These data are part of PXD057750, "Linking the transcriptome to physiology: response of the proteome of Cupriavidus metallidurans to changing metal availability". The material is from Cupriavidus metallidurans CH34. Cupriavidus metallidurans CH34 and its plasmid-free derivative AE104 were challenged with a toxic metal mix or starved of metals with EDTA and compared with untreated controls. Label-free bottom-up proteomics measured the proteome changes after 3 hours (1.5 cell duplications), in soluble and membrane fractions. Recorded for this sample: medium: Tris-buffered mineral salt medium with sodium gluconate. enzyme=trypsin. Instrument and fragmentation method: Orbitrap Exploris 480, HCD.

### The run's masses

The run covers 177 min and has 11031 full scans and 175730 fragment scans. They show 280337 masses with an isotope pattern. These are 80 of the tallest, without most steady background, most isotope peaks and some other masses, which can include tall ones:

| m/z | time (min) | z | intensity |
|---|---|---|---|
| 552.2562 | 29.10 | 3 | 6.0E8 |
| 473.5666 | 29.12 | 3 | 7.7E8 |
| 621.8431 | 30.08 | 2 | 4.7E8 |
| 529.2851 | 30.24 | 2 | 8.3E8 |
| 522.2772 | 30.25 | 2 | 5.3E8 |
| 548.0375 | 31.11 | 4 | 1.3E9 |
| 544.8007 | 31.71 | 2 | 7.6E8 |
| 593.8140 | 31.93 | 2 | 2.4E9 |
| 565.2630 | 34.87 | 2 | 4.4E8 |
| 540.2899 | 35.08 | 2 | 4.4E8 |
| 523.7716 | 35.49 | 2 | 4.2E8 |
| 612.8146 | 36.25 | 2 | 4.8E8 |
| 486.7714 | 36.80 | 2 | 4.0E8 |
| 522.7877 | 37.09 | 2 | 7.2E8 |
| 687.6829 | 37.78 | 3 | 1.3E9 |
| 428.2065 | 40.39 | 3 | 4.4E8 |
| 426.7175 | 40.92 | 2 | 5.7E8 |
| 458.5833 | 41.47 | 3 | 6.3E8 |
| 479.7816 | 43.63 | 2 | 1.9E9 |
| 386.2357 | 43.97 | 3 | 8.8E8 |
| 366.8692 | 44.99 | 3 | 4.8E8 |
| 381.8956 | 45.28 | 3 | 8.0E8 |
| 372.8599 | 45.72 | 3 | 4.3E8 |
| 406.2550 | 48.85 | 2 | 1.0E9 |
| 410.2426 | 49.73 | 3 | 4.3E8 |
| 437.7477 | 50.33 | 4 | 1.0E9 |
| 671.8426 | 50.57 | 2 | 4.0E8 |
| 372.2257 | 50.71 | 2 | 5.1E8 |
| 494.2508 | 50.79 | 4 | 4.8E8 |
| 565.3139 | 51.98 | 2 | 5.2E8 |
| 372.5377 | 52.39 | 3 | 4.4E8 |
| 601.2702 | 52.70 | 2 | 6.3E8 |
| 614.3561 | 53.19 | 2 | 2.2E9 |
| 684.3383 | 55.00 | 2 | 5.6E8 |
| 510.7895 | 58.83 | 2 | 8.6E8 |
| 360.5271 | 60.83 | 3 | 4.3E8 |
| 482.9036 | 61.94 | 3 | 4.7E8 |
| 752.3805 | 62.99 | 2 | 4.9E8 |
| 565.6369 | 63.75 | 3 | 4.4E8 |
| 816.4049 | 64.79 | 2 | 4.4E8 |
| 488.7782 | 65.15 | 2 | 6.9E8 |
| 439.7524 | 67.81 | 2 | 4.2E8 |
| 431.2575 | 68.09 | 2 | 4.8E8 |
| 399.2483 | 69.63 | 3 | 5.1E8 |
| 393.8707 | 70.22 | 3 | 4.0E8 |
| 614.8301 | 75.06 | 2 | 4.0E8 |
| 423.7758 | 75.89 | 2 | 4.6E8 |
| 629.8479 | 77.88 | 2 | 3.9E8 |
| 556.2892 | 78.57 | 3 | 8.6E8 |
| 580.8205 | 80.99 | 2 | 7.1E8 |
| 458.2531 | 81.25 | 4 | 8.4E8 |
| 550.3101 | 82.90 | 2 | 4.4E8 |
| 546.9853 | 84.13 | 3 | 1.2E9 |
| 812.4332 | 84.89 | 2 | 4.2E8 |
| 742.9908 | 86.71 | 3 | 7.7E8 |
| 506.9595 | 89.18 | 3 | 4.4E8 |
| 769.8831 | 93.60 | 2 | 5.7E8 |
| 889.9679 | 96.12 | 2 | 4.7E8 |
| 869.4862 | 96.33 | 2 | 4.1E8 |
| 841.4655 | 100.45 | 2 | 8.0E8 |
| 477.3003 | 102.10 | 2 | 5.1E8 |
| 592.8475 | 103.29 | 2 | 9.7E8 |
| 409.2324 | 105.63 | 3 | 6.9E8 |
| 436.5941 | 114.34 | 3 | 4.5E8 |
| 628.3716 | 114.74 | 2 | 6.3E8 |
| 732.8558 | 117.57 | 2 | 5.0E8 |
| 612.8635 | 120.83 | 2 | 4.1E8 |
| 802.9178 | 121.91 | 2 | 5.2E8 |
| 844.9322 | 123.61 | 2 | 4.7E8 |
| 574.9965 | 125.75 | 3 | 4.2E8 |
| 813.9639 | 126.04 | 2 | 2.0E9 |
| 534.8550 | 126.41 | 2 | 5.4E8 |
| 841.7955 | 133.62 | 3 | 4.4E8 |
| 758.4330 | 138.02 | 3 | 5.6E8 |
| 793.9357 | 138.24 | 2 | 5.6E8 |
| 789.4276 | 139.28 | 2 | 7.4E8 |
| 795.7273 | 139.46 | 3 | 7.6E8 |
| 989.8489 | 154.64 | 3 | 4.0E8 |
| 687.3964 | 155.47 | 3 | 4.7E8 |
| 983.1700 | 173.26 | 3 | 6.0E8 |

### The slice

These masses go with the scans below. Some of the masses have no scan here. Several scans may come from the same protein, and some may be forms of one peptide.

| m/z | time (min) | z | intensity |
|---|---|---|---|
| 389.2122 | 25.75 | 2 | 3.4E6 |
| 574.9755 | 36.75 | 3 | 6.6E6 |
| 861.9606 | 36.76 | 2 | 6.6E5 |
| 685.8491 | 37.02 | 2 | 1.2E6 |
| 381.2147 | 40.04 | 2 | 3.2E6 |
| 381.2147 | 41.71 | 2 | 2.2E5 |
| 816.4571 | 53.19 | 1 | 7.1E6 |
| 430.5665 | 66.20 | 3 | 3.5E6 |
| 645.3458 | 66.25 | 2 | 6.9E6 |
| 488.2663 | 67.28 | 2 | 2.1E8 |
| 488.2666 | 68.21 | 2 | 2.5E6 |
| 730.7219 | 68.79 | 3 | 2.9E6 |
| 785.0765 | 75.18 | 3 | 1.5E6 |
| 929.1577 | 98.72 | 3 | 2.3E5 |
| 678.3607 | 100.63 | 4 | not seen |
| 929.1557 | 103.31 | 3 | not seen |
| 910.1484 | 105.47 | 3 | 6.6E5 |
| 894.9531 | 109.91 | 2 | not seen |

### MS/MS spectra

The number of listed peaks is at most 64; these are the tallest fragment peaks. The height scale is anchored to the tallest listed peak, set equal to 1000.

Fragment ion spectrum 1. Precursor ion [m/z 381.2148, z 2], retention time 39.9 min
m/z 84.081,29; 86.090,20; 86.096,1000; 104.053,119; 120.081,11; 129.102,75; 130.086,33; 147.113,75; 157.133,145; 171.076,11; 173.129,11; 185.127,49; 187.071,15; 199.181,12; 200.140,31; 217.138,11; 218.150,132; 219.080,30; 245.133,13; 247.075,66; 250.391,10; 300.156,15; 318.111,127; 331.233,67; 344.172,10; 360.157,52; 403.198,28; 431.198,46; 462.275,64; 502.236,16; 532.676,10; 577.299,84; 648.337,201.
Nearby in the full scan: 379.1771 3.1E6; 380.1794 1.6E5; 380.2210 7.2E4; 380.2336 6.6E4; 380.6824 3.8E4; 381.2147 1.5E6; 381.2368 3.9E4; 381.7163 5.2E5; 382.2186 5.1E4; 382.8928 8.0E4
Identified fragments: 84.08 (immonium K-NH3), 86.10 (immonium L/I), 104.05 (immonium M), 129.10 (y(1)-H2O), 130.09 (y(1)-NH3), 147.11 (y(1)), 157.13 (a(2)), 185.13 (b(2)), 187.07 (int AD), 200.14 (y(2)-H2O), 217.14 (int ML-CO), 218.15 (y(2)), 219.08 (int DM-CO), 245.13 (int ML), 247.08 (int DM), 300.16 (b(3)), 318.11 (int ADM), 331.23 (y(3)), 360.16 (int DML), 403.20 (a(4)), 431.20 (b(4)), 462.28 (y(4)), 577.30 (y(5)), 648.34 (y(6))
Candidate: IADMLAK (high)
From: Fumarate hydratase class I (fumA, Q1LL24)

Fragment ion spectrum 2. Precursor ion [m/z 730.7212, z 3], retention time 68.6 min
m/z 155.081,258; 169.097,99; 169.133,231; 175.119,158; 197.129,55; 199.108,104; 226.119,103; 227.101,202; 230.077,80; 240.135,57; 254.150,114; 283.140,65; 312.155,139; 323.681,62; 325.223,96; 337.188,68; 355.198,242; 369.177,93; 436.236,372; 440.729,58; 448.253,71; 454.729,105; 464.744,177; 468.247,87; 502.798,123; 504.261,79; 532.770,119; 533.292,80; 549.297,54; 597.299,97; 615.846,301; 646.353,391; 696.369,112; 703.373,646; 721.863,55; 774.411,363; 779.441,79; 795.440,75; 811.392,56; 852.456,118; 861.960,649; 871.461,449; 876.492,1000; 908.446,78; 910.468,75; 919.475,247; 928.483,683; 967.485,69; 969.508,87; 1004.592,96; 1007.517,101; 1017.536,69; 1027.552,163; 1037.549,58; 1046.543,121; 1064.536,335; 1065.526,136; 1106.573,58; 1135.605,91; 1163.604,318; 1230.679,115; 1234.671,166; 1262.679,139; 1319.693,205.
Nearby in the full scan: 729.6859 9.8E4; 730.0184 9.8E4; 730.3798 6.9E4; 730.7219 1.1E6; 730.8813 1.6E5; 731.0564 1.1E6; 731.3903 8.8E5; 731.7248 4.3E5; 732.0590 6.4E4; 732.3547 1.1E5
Identified fragments: 155.08 (int GP), 169.10 (int PA), 169.13 (int PV-CO), 175.12 (y(1)), 197.13 (int PV), 199.11 (int PT), 226.12 (int GPA), 254.15 (b(3)), 283.14 (int GPAG), 312.16 (int PVD), 323.68 (y(6)++), 369.18 (int GPVD), 436.24 (y(9)++), 448.25 (y(4)), 464.74 (y(10)++), 468.25 (b(5)), 532.77 (b(10)++), 549.30 (y(5)), 597.30 (int PVRDE), 646.35 (y(6)), 696.37 (int PVRDEV), 703.37 (y(7)), 774.41 (y(8)), 861.96 (y(17)++), 871.46 (y(9)), 910.47 (y(10)-H2O), 919.48 (y(18)++), 928.48 (y(10)), 1017.54 (y(20)++), 1027.55 (y(11)), 1064.54 (b(10)), 1135.61 (a(11)), 1163.60 (b(11)), 1234.67 (a(12)), 1262.68 (b(12)), 1319.69 (b(13))
Candidate: VGPVDPVRDEVVGPAGPTTATR (high)
From: Fumarate hydratase class I (fumA, Q1LL24)

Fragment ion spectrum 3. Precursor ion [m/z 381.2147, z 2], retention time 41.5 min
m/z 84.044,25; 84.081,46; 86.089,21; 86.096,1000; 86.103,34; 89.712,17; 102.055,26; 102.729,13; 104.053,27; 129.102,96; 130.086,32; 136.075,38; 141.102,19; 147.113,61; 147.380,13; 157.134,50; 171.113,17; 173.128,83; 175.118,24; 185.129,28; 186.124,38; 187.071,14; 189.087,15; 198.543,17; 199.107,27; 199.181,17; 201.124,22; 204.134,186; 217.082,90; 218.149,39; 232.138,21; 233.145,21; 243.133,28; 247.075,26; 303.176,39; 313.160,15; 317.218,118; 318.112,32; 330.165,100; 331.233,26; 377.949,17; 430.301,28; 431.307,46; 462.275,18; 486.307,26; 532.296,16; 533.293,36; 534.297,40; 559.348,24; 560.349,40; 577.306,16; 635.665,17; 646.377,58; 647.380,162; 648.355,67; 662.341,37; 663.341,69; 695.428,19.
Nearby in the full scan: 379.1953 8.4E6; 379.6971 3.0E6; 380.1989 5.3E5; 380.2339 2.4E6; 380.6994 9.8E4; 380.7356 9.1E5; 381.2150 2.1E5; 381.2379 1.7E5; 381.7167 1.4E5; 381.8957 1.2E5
The same precursor as scan 1, but 2 min later. Shared peaks include that scan's b(2), y(1), y(2), y(3), y(4) and y(5).
Identified fragments: 84.08 (immonium K-NH3), 86.10 (immonium L/I), 104.05 (immonium M), 129.10 (y(1)-H2O), 130.09 (y(1)-NH3), 147.11 (y(1)), 157.13 (a(2)), 185.13 (b(2)), 201.12 (y(2)-NH3), 218.15 (y(2)), 318.11 (int ADM), 331.23 (y(3)), 462.28 (y(4)), 577.31 (y(5))
Candidate: IADMLAK (fairly high)
From: Fumarate hydratase class I (fumA, Q1LL24)

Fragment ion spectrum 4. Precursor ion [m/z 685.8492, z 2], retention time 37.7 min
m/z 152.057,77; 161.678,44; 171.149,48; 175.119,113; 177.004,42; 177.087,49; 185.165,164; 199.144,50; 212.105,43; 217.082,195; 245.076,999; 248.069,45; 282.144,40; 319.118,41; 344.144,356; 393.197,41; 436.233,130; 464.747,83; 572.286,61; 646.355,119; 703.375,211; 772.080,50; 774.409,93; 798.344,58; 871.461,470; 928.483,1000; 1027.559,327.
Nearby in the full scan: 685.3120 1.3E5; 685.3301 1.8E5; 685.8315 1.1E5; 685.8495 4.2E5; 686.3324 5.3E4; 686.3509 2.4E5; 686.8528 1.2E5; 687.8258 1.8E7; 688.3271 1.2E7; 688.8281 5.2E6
Against scan 2, this peptide measures about 819.46 Da lighter. The peaks in common include scan 2's y(6), y(7), y(8), y(9), y(9)++, y(10), y(10)++ and y(11). Moved by the same mass: scan 2's b(10) to 245.08 (b(2) here), b(11) to 344.14 (b(3) here).
Identified fragments: 171.15 (int VV-CO), 175.12 (y(1)), 199.14 (int VV), 217.08 (a(2)), 245.08 (b(2)), 344.14 (b(3)), 436.23 (y(9)++), 464.75 (y(10)++), 646.36 (y(6)), 703.38 (y(7)), 774.41 (y(8)), 871.46 (y(9)), 928.48 (y(10)), 1027.56 (y(11))
Candidate: DEVVGPAGPTTATR (high)
From: Fumarate hydratase class I (fumA, Q1LL24)

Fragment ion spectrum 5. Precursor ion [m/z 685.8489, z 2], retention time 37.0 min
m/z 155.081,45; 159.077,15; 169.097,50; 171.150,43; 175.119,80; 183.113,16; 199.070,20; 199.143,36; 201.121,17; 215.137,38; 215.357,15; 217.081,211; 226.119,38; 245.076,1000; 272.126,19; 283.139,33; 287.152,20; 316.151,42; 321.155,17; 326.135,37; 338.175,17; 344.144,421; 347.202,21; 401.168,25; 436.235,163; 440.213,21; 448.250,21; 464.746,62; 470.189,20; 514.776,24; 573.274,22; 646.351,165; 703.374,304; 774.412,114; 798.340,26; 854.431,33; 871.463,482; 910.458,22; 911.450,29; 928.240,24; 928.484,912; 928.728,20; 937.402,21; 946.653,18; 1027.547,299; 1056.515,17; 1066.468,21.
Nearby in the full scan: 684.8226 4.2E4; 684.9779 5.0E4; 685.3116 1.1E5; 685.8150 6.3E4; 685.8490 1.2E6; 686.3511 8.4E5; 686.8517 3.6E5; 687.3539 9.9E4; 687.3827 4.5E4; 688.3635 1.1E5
Same precursor as scan 4. Recurring here: that scan's y(6), y(7), y(8), y(9), y(9)++, y(10), y(10)++ and y(11).
Identified fragments: 155.08 (int GP), 169.10 (int PA), 171.15 (int VV-CO), 175.12 (y(1)), 199.14 (int VV), 217.08 (a(2)), 226.12 (int GPA), 245.08 (b(2)), 283.14 (int GPAG), 316.15 (a(3)), 326.14 (b(3)-H2O), 344.14 (b(3)), 347.20 (y(3)), 436.24 (y(9)++), 448.25 (y(4)), 464.75 (y(10)++), 646.35 (y(6)), 703.37 (y(7)), 774.41 (y(8)), 854.43 (y(9)-NH3), 871.46 (y(9)), 911.45 (y(10)-NH3), 928.48 (y(10)), 1027.55 (y(11))
Candidate: DEVVGPAGPTTATR (high)
From: Fumarate hydratase class I (fumA, Q1LL24)

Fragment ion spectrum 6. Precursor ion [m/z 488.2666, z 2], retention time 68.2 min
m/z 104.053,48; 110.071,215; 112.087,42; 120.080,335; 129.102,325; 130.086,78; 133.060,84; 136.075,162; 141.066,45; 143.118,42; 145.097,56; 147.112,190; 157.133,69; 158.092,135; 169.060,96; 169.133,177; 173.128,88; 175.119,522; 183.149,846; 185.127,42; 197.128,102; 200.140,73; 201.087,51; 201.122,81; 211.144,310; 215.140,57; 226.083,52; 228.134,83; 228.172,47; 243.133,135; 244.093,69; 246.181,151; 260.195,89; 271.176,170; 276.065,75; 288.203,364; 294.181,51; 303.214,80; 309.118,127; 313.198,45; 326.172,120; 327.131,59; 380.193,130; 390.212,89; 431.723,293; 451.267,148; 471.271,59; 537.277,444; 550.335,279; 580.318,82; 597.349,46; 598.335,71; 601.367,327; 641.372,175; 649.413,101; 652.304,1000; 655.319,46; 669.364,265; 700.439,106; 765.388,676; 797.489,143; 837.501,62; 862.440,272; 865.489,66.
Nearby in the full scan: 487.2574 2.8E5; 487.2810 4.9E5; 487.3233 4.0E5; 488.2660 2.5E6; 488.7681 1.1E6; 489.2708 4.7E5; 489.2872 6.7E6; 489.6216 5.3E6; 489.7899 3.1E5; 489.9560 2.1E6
Identified fragments: 112.09 (immonium R-NH3), 120.08 (immonium F), 158.09 (y(1)-NH3), 175.12 (y(1)), 183.15 (a(2)), 211.14 (b(2)), 326.17 (int PID), 390.21 (y(3)), 431.72 (y(7)++), 537.28 (y(4)), 652.30 (y(5)), 669.36 (b(6)-H2O), 765.39 (y(6)), 862.44 (y(7))
Candidate: LPIDFTNR (high)
From: Fumarate hydratase class I (fumA, Q1LL24)

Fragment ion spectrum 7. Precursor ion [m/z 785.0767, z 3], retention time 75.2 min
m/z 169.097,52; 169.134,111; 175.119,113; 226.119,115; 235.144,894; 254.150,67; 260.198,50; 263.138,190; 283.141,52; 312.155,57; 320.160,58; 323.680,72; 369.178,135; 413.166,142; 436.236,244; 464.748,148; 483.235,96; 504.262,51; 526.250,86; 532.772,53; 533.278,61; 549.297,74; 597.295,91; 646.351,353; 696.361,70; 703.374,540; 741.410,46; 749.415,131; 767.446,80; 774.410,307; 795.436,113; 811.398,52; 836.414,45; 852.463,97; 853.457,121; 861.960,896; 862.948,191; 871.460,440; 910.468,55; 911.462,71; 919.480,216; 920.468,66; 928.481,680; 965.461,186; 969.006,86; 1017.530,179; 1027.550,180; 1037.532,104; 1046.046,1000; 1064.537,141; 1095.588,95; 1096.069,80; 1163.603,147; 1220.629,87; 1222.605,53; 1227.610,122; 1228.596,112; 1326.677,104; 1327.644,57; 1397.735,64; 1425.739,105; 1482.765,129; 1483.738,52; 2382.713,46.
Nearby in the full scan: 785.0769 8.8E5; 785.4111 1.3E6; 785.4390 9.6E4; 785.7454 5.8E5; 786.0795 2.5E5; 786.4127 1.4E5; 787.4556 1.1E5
Against scan 2, this peptide measures about 163.07 Da heavier. Shared peaks include that scan's y(9), y(9)++, y(10), y(10)++, y(11), y(17)++, y(18)++ and y(20)++. Shifted by that mass: that scan's b(10) to 1227.61 (b(11) here), b(11) to 1326.68 (b(12) here), b(12) to 1425.74 (b(13) here), b(13) to 1482.77 (b(14) here).
Identified fragments: 169.10 (int PA), 175.12 (y(1)), 226.12 (int GPA), 235.14 (a(2)), 254.15 (int VGP), 263.14 (b(2)), 283.14 (int GPAG), 312.16 (int PVD), 320.16 (b(3)), 323.68 (y(6)++), 369.18 (int GPVD), 436.24 (y(9)++), 464.75 (y(10)++), 549.30 (y(5)), 597.30 (int PVRDE), 646.35 (y(6)), 703.37 (y(7)), 774.41 (y(8)), 853.46 (y(9)-H2O), 861.96 (y(17)++), 871.46 (y(9)), 910.47 (y(10)-H2O), 911.46 (y(10)-NH3), 919.48 (y(18)++), 928.48 (y(10)), 969.01 (y(19)++), 1017.53 (y(20)++), 1027.55 (y(11)), 1037.53 (y(21)-NH3++), 1046.05 (y(21)++), 1095.59 (y(22)++), 1227.61 (b(11)), 1326.68 (b(12)), 1397.74 (a(13)), 1425.74 (b(13)), 1482.77 (b(14))
Candidate: YVGPVDPVRDEVVGPAGPTTATR (high)
From: Fumarate hydratase class I (fumA, Q1LL24)

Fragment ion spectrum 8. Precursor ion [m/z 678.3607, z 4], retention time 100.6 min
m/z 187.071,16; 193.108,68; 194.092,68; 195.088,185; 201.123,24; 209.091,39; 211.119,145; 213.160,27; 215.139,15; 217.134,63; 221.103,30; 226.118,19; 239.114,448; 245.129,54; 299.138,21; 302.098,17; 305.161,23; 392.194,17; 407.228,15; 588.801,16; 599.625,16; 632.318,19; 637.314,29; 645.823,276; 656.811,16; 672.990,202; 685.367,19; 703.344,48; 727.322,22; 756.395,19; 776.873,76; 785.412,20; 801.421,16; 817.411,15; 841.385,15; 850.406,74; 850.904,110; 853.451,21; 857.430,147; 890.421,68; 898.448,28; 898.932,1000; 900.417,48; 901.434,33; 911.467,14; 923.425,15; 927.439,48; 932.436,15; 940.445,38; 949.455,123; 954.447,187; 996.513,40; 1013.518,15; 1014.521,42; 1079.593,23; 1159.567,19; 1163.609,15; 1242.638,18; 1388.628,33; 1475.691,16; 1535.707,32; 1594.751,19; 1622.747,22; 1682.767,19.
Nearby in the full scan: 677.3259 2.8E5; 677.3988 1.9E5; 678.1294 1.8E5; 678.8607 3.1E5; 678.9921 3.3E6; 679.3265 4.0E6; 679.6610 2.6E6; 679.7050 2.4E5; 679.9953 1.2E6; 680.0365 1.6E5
Identified fragments: 213.16 (b(2)), 685.37 (y(7)), 756.40 (y(8)), 853.45 (y(9)), 1013.52 (b(19)++)
Candidate: VIYYVGPVDPVRDEVVGPAGPT(-h2o)TATR (very low); or VIYYVGPVDPVRDEVVGPAGPTT(-h2o)ATR (very low); or VIYYVGPVDPVRDEVVGPAGPTTAT(-h2o)R (very low)
Localization is not certain.
From: Fumarate hydratase class I (fumA, Q1LL24), if the peptide is right

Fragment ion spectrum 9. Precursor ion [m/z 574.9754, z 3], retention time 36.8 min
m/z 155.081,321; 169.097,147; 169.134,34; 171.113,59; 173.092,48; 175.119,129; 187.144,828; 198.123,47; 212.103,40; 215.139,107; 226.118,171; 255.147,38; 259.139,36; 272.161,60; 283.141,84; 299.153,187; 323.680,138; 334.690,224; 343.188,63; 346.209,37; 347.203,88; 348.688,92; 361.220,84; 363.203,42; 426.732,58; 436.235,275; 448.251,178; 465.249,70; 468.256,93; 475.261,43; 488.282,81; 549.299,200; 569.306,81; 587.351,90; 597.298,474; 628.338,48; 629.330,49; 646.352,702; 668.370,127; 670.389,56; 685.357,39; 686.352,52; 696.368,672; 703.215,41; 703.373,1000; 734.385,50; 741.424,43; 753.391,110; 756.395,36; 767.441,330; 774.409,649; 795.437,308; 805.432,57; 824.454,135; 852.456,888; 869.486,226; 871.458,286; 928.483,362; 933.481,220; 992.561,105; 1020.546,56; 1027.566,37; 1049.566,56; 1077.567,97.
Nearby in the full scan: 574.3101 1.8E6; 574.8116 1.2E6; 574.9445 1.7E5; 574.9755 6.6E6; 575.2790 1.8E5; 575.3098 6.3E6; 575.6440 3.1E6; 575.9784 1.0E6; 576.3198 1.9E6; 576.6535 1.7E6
Against scan 4, this peptide measures about 352.22 Da heavier. The peaks in common include scan 4's y(1), y(6), y(7), y(8), y(9), y(9)++ and y(10). Moved by the same mass: scan 4's b(2) to 597.30 (b(5) here), b(3) to 696.37 (b(6) here).
Identified fragments: 155.08 (int GP), 169.10 (int PA), 169.13 (a(2)), 173.09 (int TA), 175.12 (y(1)), 226.12 (b(4)-NH3++), 259.14 (y(2)-NH3), 283.14 (int GPAG), 299.15 (b(5)++), 323.68 (y(6)++), 343.19 (y(7)-H2O++), 347.20 (y(3)), 348.69 (b(6)++), 426.73 (b(8)++), 436.24 (y(9)++), 448.25 (y(4)), 468.26 (b(4)), 475.26 (b(9)++), 549.30 (y(5)), 569.31 (parent-NH3+++), 597.30 (b(5)), 628.34 (y(13)++), 629.33 (y(6)-NH3), 646.35 (y(6)), 668.37 (a(6)), 685.36 (y(7)-H2O), 686.35 (y(7)-NH3), 696.37 (b(6)), 703.37 (y(7)), 756.40 (y(8)-H2O), 767.44 (a(7)), 774.41 (y(8)), 795.44 (b(7)), 852.46 (b(8)), 871.46 (y(9)), 928.48 (y(10)), 1020.55 (b(10)), 1077.57 (b(11))
Candidate: PVRDEVVGPAGPTTATR (high)
From: Fumarate hydratase class I (fumA, Q1LL24)

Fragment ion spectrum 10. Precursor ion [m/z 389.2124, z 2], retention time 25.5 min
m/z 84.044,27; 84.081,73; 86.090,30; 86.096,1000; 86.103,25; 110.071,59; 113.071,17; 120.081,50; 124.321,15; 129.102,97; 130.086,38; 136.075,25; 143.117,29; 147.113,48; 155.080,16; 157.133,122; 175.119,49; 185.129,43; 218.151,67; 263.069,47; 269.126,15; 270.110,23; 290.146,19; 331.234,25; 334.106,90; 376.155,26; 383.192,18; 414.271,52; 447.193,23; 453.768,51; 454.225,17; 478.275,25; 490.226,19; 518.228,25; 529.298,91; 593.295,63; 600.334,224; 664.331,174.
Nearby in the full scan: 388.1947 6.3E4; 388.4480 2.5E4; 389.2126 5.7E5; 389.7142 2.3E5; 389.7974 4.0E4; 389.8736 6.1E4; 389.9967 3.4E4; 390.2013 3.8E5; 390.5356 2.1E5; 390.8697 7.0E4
Compared with scan 1, the neutral mass is about 16.00 Da heavier. Recurring here: that scan's b(2), y(1), y(2) and y(3). Shifted by that mass: that scan's b(4) to 447.19, y(4) to 478.28, y(5) to 593.30, y(6) to 664.33.
Identified fragments: 84.08 (immonium K-NH3), 86.10 (immonium L/I), 129.10 (y(1)-H2O), 130.09 (y(1)-NH3), 147.11 (y(1)), 157.13 (a(2)), 185.13 (b(2)), 218.15 (y(2)), 263.07 (int DM(ox)), 331.23 (y(3)), 334.11 (int ADM(ox)), 376.16 (int DM(ox)L), 383.19 (b(4)-CH4SO), 414.27 (y(4)-CH4SO), 447.19 (b(4)), 478.28 (y(4)), 529.30 (y(5)-CH4SO), 593.30 (y(5)), 600.33 (y(6)-CH4SO), 664.33 (y(6))
Candidate: IADM(ox)LAK (high)
From: Fumarate hydratase class I (fumA, Q1LL24)

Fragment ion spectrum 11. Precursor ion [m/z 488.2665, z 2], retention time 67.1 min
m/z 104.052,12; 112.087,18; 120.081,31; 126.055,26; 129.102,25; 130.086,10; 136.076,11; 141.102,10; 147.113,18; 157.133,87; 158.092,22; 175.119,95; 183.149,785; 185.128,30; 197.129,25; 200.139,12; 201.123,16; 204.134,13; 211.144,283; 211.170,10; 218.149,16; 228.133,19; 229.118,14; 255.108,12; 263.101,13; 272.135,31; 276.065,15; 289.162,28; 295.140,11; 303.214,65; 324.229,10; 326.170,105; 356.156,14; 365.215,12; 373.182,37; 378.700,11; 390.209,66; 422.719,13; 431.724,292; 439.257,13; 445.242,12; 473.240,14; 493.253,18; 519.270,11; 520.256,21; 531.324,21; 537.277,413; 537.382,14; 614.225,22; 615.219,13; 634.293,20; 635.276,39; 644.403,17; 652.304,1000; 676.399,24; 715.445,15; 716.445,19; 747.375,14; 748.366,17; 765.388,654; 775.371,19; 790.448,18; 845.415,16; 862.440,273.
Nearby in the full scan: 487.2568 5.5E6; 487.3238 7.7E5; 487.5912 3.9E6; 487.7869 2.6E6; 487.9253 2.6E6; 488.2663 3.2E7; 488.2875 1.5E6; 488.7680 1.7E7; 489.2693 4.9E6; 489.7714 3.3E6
Same precursor as scan 6. Recurring here: that scan's b(2), y(1), y(3), y(4), y(5), y(6), y(7) and y(7)++.
Identified fragments: 112.09 (immonium R-NH3), 120.08 (immonium F), 158.09 (y(1)-NH3), 175.12 (y(1)), 183.15 (a(2)), 201.12 (int ID-CO), 211.14 (b(2)), 229.12 (int ID), 263.10 (int DF), 272.14 (y(2)-NH3), 289.16 (y(2)), 324.23 (b(3)), 326.17 (int PID), 373.18 (y(3)-NH3), 390.21 (y(3)), 422.72 (y(7)-H2O++), 431.72 (y(7)++), 439.26 (b(4)), 473.24 (int PIDF), 519.27 (y(4)-H2O), 537.28 (y(4)), 634.29 (y(5)-H2O), 635.28 (y(5)-NH3), 652.30 (y(5)), 747.38 (y(6)-H2O), 748.37 (y(6)-NH3), 765.39 (y(6)), 845.42 (y(7)-NH3), 862.44 (y(7))
Candidate: LPIDFTNR (high)
From: Fumarate hydratase class I (fumA, Q1LL24)

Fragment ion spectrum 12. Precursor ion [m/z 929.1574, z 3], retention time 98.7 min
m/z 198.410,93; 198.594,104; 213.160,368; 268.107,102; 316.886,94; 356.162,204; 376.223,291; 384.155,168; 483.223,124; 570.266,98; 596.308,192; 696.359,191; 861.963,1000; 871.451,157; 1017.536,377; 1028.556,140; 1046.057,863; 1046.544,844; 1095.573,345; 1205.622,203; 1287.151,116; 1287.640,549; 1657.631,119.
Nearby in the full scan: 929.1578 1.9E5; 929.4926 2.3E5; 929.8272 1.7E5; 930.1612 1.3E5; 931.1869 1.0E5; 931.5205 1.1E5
Identified fragments: no assignments
Candidate: no peptide assigned

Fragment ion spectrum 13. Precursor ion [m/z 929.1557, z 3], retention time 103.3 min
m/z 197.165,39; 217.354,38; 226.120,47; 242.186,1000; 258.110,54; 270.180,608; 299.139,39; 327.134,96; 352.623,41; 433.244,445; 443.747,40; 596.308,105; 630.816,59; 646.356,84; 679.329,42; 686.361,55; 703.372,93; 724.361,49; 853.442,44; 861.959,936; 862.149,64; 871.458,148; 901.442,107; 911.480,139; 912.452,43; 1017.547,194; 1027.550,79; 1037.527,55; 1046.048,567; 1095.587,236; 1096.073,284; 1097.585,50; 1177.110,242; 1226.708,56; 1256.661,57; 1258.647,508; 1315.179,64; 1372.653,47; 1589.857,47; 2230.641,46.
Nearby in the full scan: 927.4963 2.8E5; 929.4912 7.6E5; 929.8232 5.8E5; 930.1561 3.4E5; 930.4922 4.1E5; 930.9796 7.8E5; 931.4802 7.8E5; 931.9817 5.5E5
Identified fragments: 226.12 (int GPA), 242.19 (a(2)), 270.18 (b(2)), 299.14 (int YY-CO), 327.13 (int YY), 433.24 (b(3)), 596.31 (b(4)), 646.36 (y(6)), 703.37 (y(7)), 853.44 (y(9)-H2O), 861.96 (y(17)++), 871.46 (y(9)), 1017.55 (y(20)++), 1027.55 (y(11)), 1037.53 (y(21)-NH3++), 1046.05 (y(21)++), 1095.59 (y(22)++), 1177.11 (y(23)++), 1258.65 (y(24)++), 1315.18 (y(25)++)
Candidate: (cam)-VIYYVGPVDPVRDEVVGPAGPTTATR (very low)
From: Fumarate hydratase class I (fumA, Q1LL24), if the peptide is right

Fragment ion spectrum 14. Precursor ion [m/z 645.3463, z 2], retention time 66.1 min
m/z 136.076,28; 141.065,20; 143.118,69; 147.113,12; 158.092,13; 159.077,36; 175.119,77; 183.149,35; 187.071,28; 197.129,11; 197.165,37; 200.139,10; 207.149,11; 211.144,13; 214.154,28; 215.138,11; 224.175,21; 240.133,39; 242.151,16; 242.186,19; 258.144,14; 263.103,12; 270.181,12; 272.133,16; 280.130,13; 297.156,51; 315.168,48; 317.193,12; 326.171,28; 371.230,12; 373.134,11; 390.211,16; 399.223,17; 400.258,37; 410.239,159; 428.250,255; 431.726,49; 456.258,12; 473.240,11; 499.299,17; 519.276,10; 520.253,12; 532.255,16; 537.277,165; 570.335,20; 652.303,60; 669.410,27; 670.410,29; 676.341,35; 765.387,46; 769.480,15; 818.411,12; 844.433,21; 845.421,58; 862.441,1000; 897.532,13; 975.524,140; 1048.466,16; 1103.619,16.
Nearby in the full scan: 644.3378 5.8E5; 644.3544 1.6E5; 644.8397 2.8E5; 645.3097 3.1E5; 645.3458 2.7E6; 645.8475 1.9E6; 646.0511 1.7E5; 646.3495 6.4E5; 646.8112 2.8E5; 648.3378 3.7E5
Compared with scan 6, this peptide measures about 314.16 Da heavier. The peaks in common include that scan's y(1), y(3), y(4), y(5), y(6), y(7) and y(7)++.
Identified fragments: 158.09 (y(1)-NH3), 159.08 (a(2)), 175.12 (y(1)), 183.15 (int LP-CO), 187.07 (b(2)), 211.14 (int LP), 240.13 (int EK-H2O), 242.19 (int KL), 258.14 (int EK), 263.10 (int DF), 272.13 (y(2)-NH3), 297.16 (b(3)-H2O), 315.17 (b(3)), 326.17 (int PID), 371.23 (int EKL), 390.21 (y(3)), 400.26 (a(4)), 410.24 (b(4)-H2O), 428.25 (b(4)), 431.73 (y(7)++), 473.24 (int PIDF), 520.25 (y(4)-NH3), 537.28 (y(4)), 652.30 (y(5)), 765.39 (y(6)), 844.43 (y(7)-H2O), 845.42 (y(7)-NH3), 862.44 (y(7)), 975.52 (y(8)), 1103.62 (y(9))
Candidate: GEKLPIDFTNR (high)
From: Fumarate hydratase class I (fumA, Q1LL24)

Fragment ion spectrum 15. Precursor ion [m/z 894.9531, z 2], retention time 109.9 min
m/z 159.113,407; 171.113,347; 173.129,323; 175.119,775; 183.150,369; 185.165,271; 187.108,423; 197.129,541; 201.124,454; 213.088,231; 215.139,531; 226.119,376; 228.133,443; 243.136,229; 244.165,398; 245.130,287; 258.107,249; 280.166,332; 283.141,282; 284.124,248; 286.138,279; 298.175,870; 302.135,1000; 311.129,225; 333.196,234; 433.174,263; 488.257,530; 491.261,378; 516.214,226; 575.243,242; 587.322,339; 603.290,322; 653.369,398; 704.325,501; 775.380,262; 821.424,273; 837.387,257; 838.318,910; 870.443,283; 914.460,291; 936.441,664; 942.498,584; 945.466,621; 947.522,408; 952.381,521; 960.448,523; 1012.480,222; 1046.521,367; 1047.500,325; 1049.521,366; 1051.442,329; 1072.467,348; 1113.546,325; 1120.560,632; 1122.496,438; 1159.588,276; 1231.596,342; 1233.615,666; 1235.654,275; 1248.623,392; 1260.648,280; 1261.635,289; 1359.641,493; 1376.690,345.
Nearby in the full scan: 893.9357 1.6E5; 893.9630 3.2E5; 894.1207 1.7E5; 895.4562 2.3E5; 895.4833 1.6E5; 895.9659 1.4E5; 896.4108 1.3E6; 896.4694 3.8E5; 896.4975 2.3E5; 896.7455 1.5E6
Identified fragments: 159.11 (a(2)), 187.11 (b(2)), 284.12 (b(3)-H2O), 302.14 (b(3)), 333.20 (y(2)), 491.26 (y(4)), 945.47 (y(8)), 1046.52 (y(9)), 1159.59 (y(10)), 1260.65 (y(11))
Candidate: SVDLNTLTPEEVASWK (high)
From: Fumarate hydratase class I (fumA, Q1LL24)

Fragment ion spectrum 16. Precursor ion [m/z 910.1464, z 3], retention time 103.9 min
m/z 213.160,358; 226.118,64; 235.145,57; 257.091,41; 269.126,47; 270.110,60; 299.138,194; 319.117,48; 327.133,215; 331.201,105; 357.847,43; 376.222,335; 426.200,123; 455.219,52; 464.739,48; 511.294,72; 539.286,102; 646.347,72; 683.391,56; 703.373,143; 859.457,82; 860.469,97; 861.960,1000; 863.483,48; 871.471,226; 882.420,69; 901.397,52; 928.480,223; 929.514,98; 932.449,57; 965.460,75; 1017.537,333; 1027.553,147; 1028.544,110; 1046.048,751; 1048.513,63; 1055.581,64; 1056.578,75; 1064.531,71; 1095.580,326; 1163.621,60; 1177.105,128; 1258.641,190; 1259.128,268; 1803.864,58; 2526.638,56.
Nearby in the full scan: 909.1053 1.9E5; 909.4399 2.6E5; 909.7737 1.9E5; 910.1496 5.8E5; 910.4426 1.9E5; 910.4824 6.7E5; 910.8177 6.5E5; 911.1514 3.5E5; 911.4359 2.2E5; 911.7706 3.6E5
Compared with scan 7, the neutral mass is about 375.21 Da heavier. The peaks in common include that scan's y(9), y(10), y(10)++, y(11), y(17)++, y(20)++, y(21)++ and y(22)++.
Identified fragments: 213.16 (b(2)), 226.12 (int GPA), 299.14 (int YY-CO), 327.13 (int YY), 376.22 (b(3)), 426.20 (int YYV), 464.74 (y(10)++), 511.29 (a(4)), 539.29 (b(4)), 646.35 (y(6)), 703.37 (y(7)), 861.96 (y(17)++), 871.47 (y(9)), 928.48 (y(10)), 1017.54 (y(20)++), 1027.55 (y(11)), 1046.05 (y(21)++), 1095.58 (y(22)++), 1177.11 (y(23)++), 1258.64 (y(24)++)
Candidate: VIYYVGPVDPVRDEVVGPAGPTTATR (fairly high)
From: Fumarate hydratase class I (fumA, Q1LL24)

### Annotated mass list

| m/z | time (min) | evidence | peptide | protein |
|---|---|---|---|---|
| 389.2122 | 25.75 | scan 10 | IADM(ox)LAK | fumA |
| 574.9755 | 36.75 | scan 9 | PVRDEVVGPAGPTTATR | fumA |
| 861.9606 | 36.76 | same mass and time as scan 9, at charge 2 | PVRDEVVGPAGPTTATR | fumA |
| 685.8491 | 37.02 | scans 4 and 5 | DEVVGPAGPTTATR | fumA |
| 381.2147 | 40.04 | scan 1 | IADMLAK | fumA |
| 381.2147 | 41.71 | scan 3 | IADMLAK | fumA |
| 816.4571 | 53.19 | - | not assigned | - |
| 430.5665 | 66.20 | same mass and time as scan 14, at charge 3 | GEKLPIDFTNR | fumA |
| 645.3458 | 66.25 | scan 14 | GEKLPIDFTNR | fumA |
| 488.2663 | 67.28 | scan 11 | LPIDFTNR | fumA |
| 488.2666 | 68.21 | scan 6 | LPIDFTNR | fumA |
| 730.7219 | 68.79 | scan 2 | VGPVDPVRDEVVGPAGPTTATR | fumA |
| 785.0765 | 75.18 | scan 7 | YVGPVDPVRDEVVGPAGPTTATR | fumA |
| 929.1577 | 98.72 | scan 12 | not assigned | - |
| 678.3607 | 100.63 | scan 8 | VIYYVGPVDPVRDEVVGPAGPT(-h2o)TATR (only a guess) | fumA, if the peptide is right |
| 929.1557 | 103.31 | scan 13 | (cam)-VIYYVGPVDPVRDEVVGPAGPTTATR (only a guess) | fumA, if the peptide is right |
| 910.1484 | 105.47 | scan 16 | VIYYVGPVDPVRDEVVGPAGPTTATR | fumA |
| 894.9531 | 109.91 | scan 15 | SVDLNTLTPEEVASWK | fumA |

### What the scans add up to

- Scans 1, 2, 3, 4, 5, 6, 7, 9, 10, 11, 14, 15 and 16: 9 peptides of Fumarate hydratase class I (fumA, Q1LL24). These scans cover residues 331-346 and 368-411 of its 521 residues. Scans 8 and 13 may belong here too.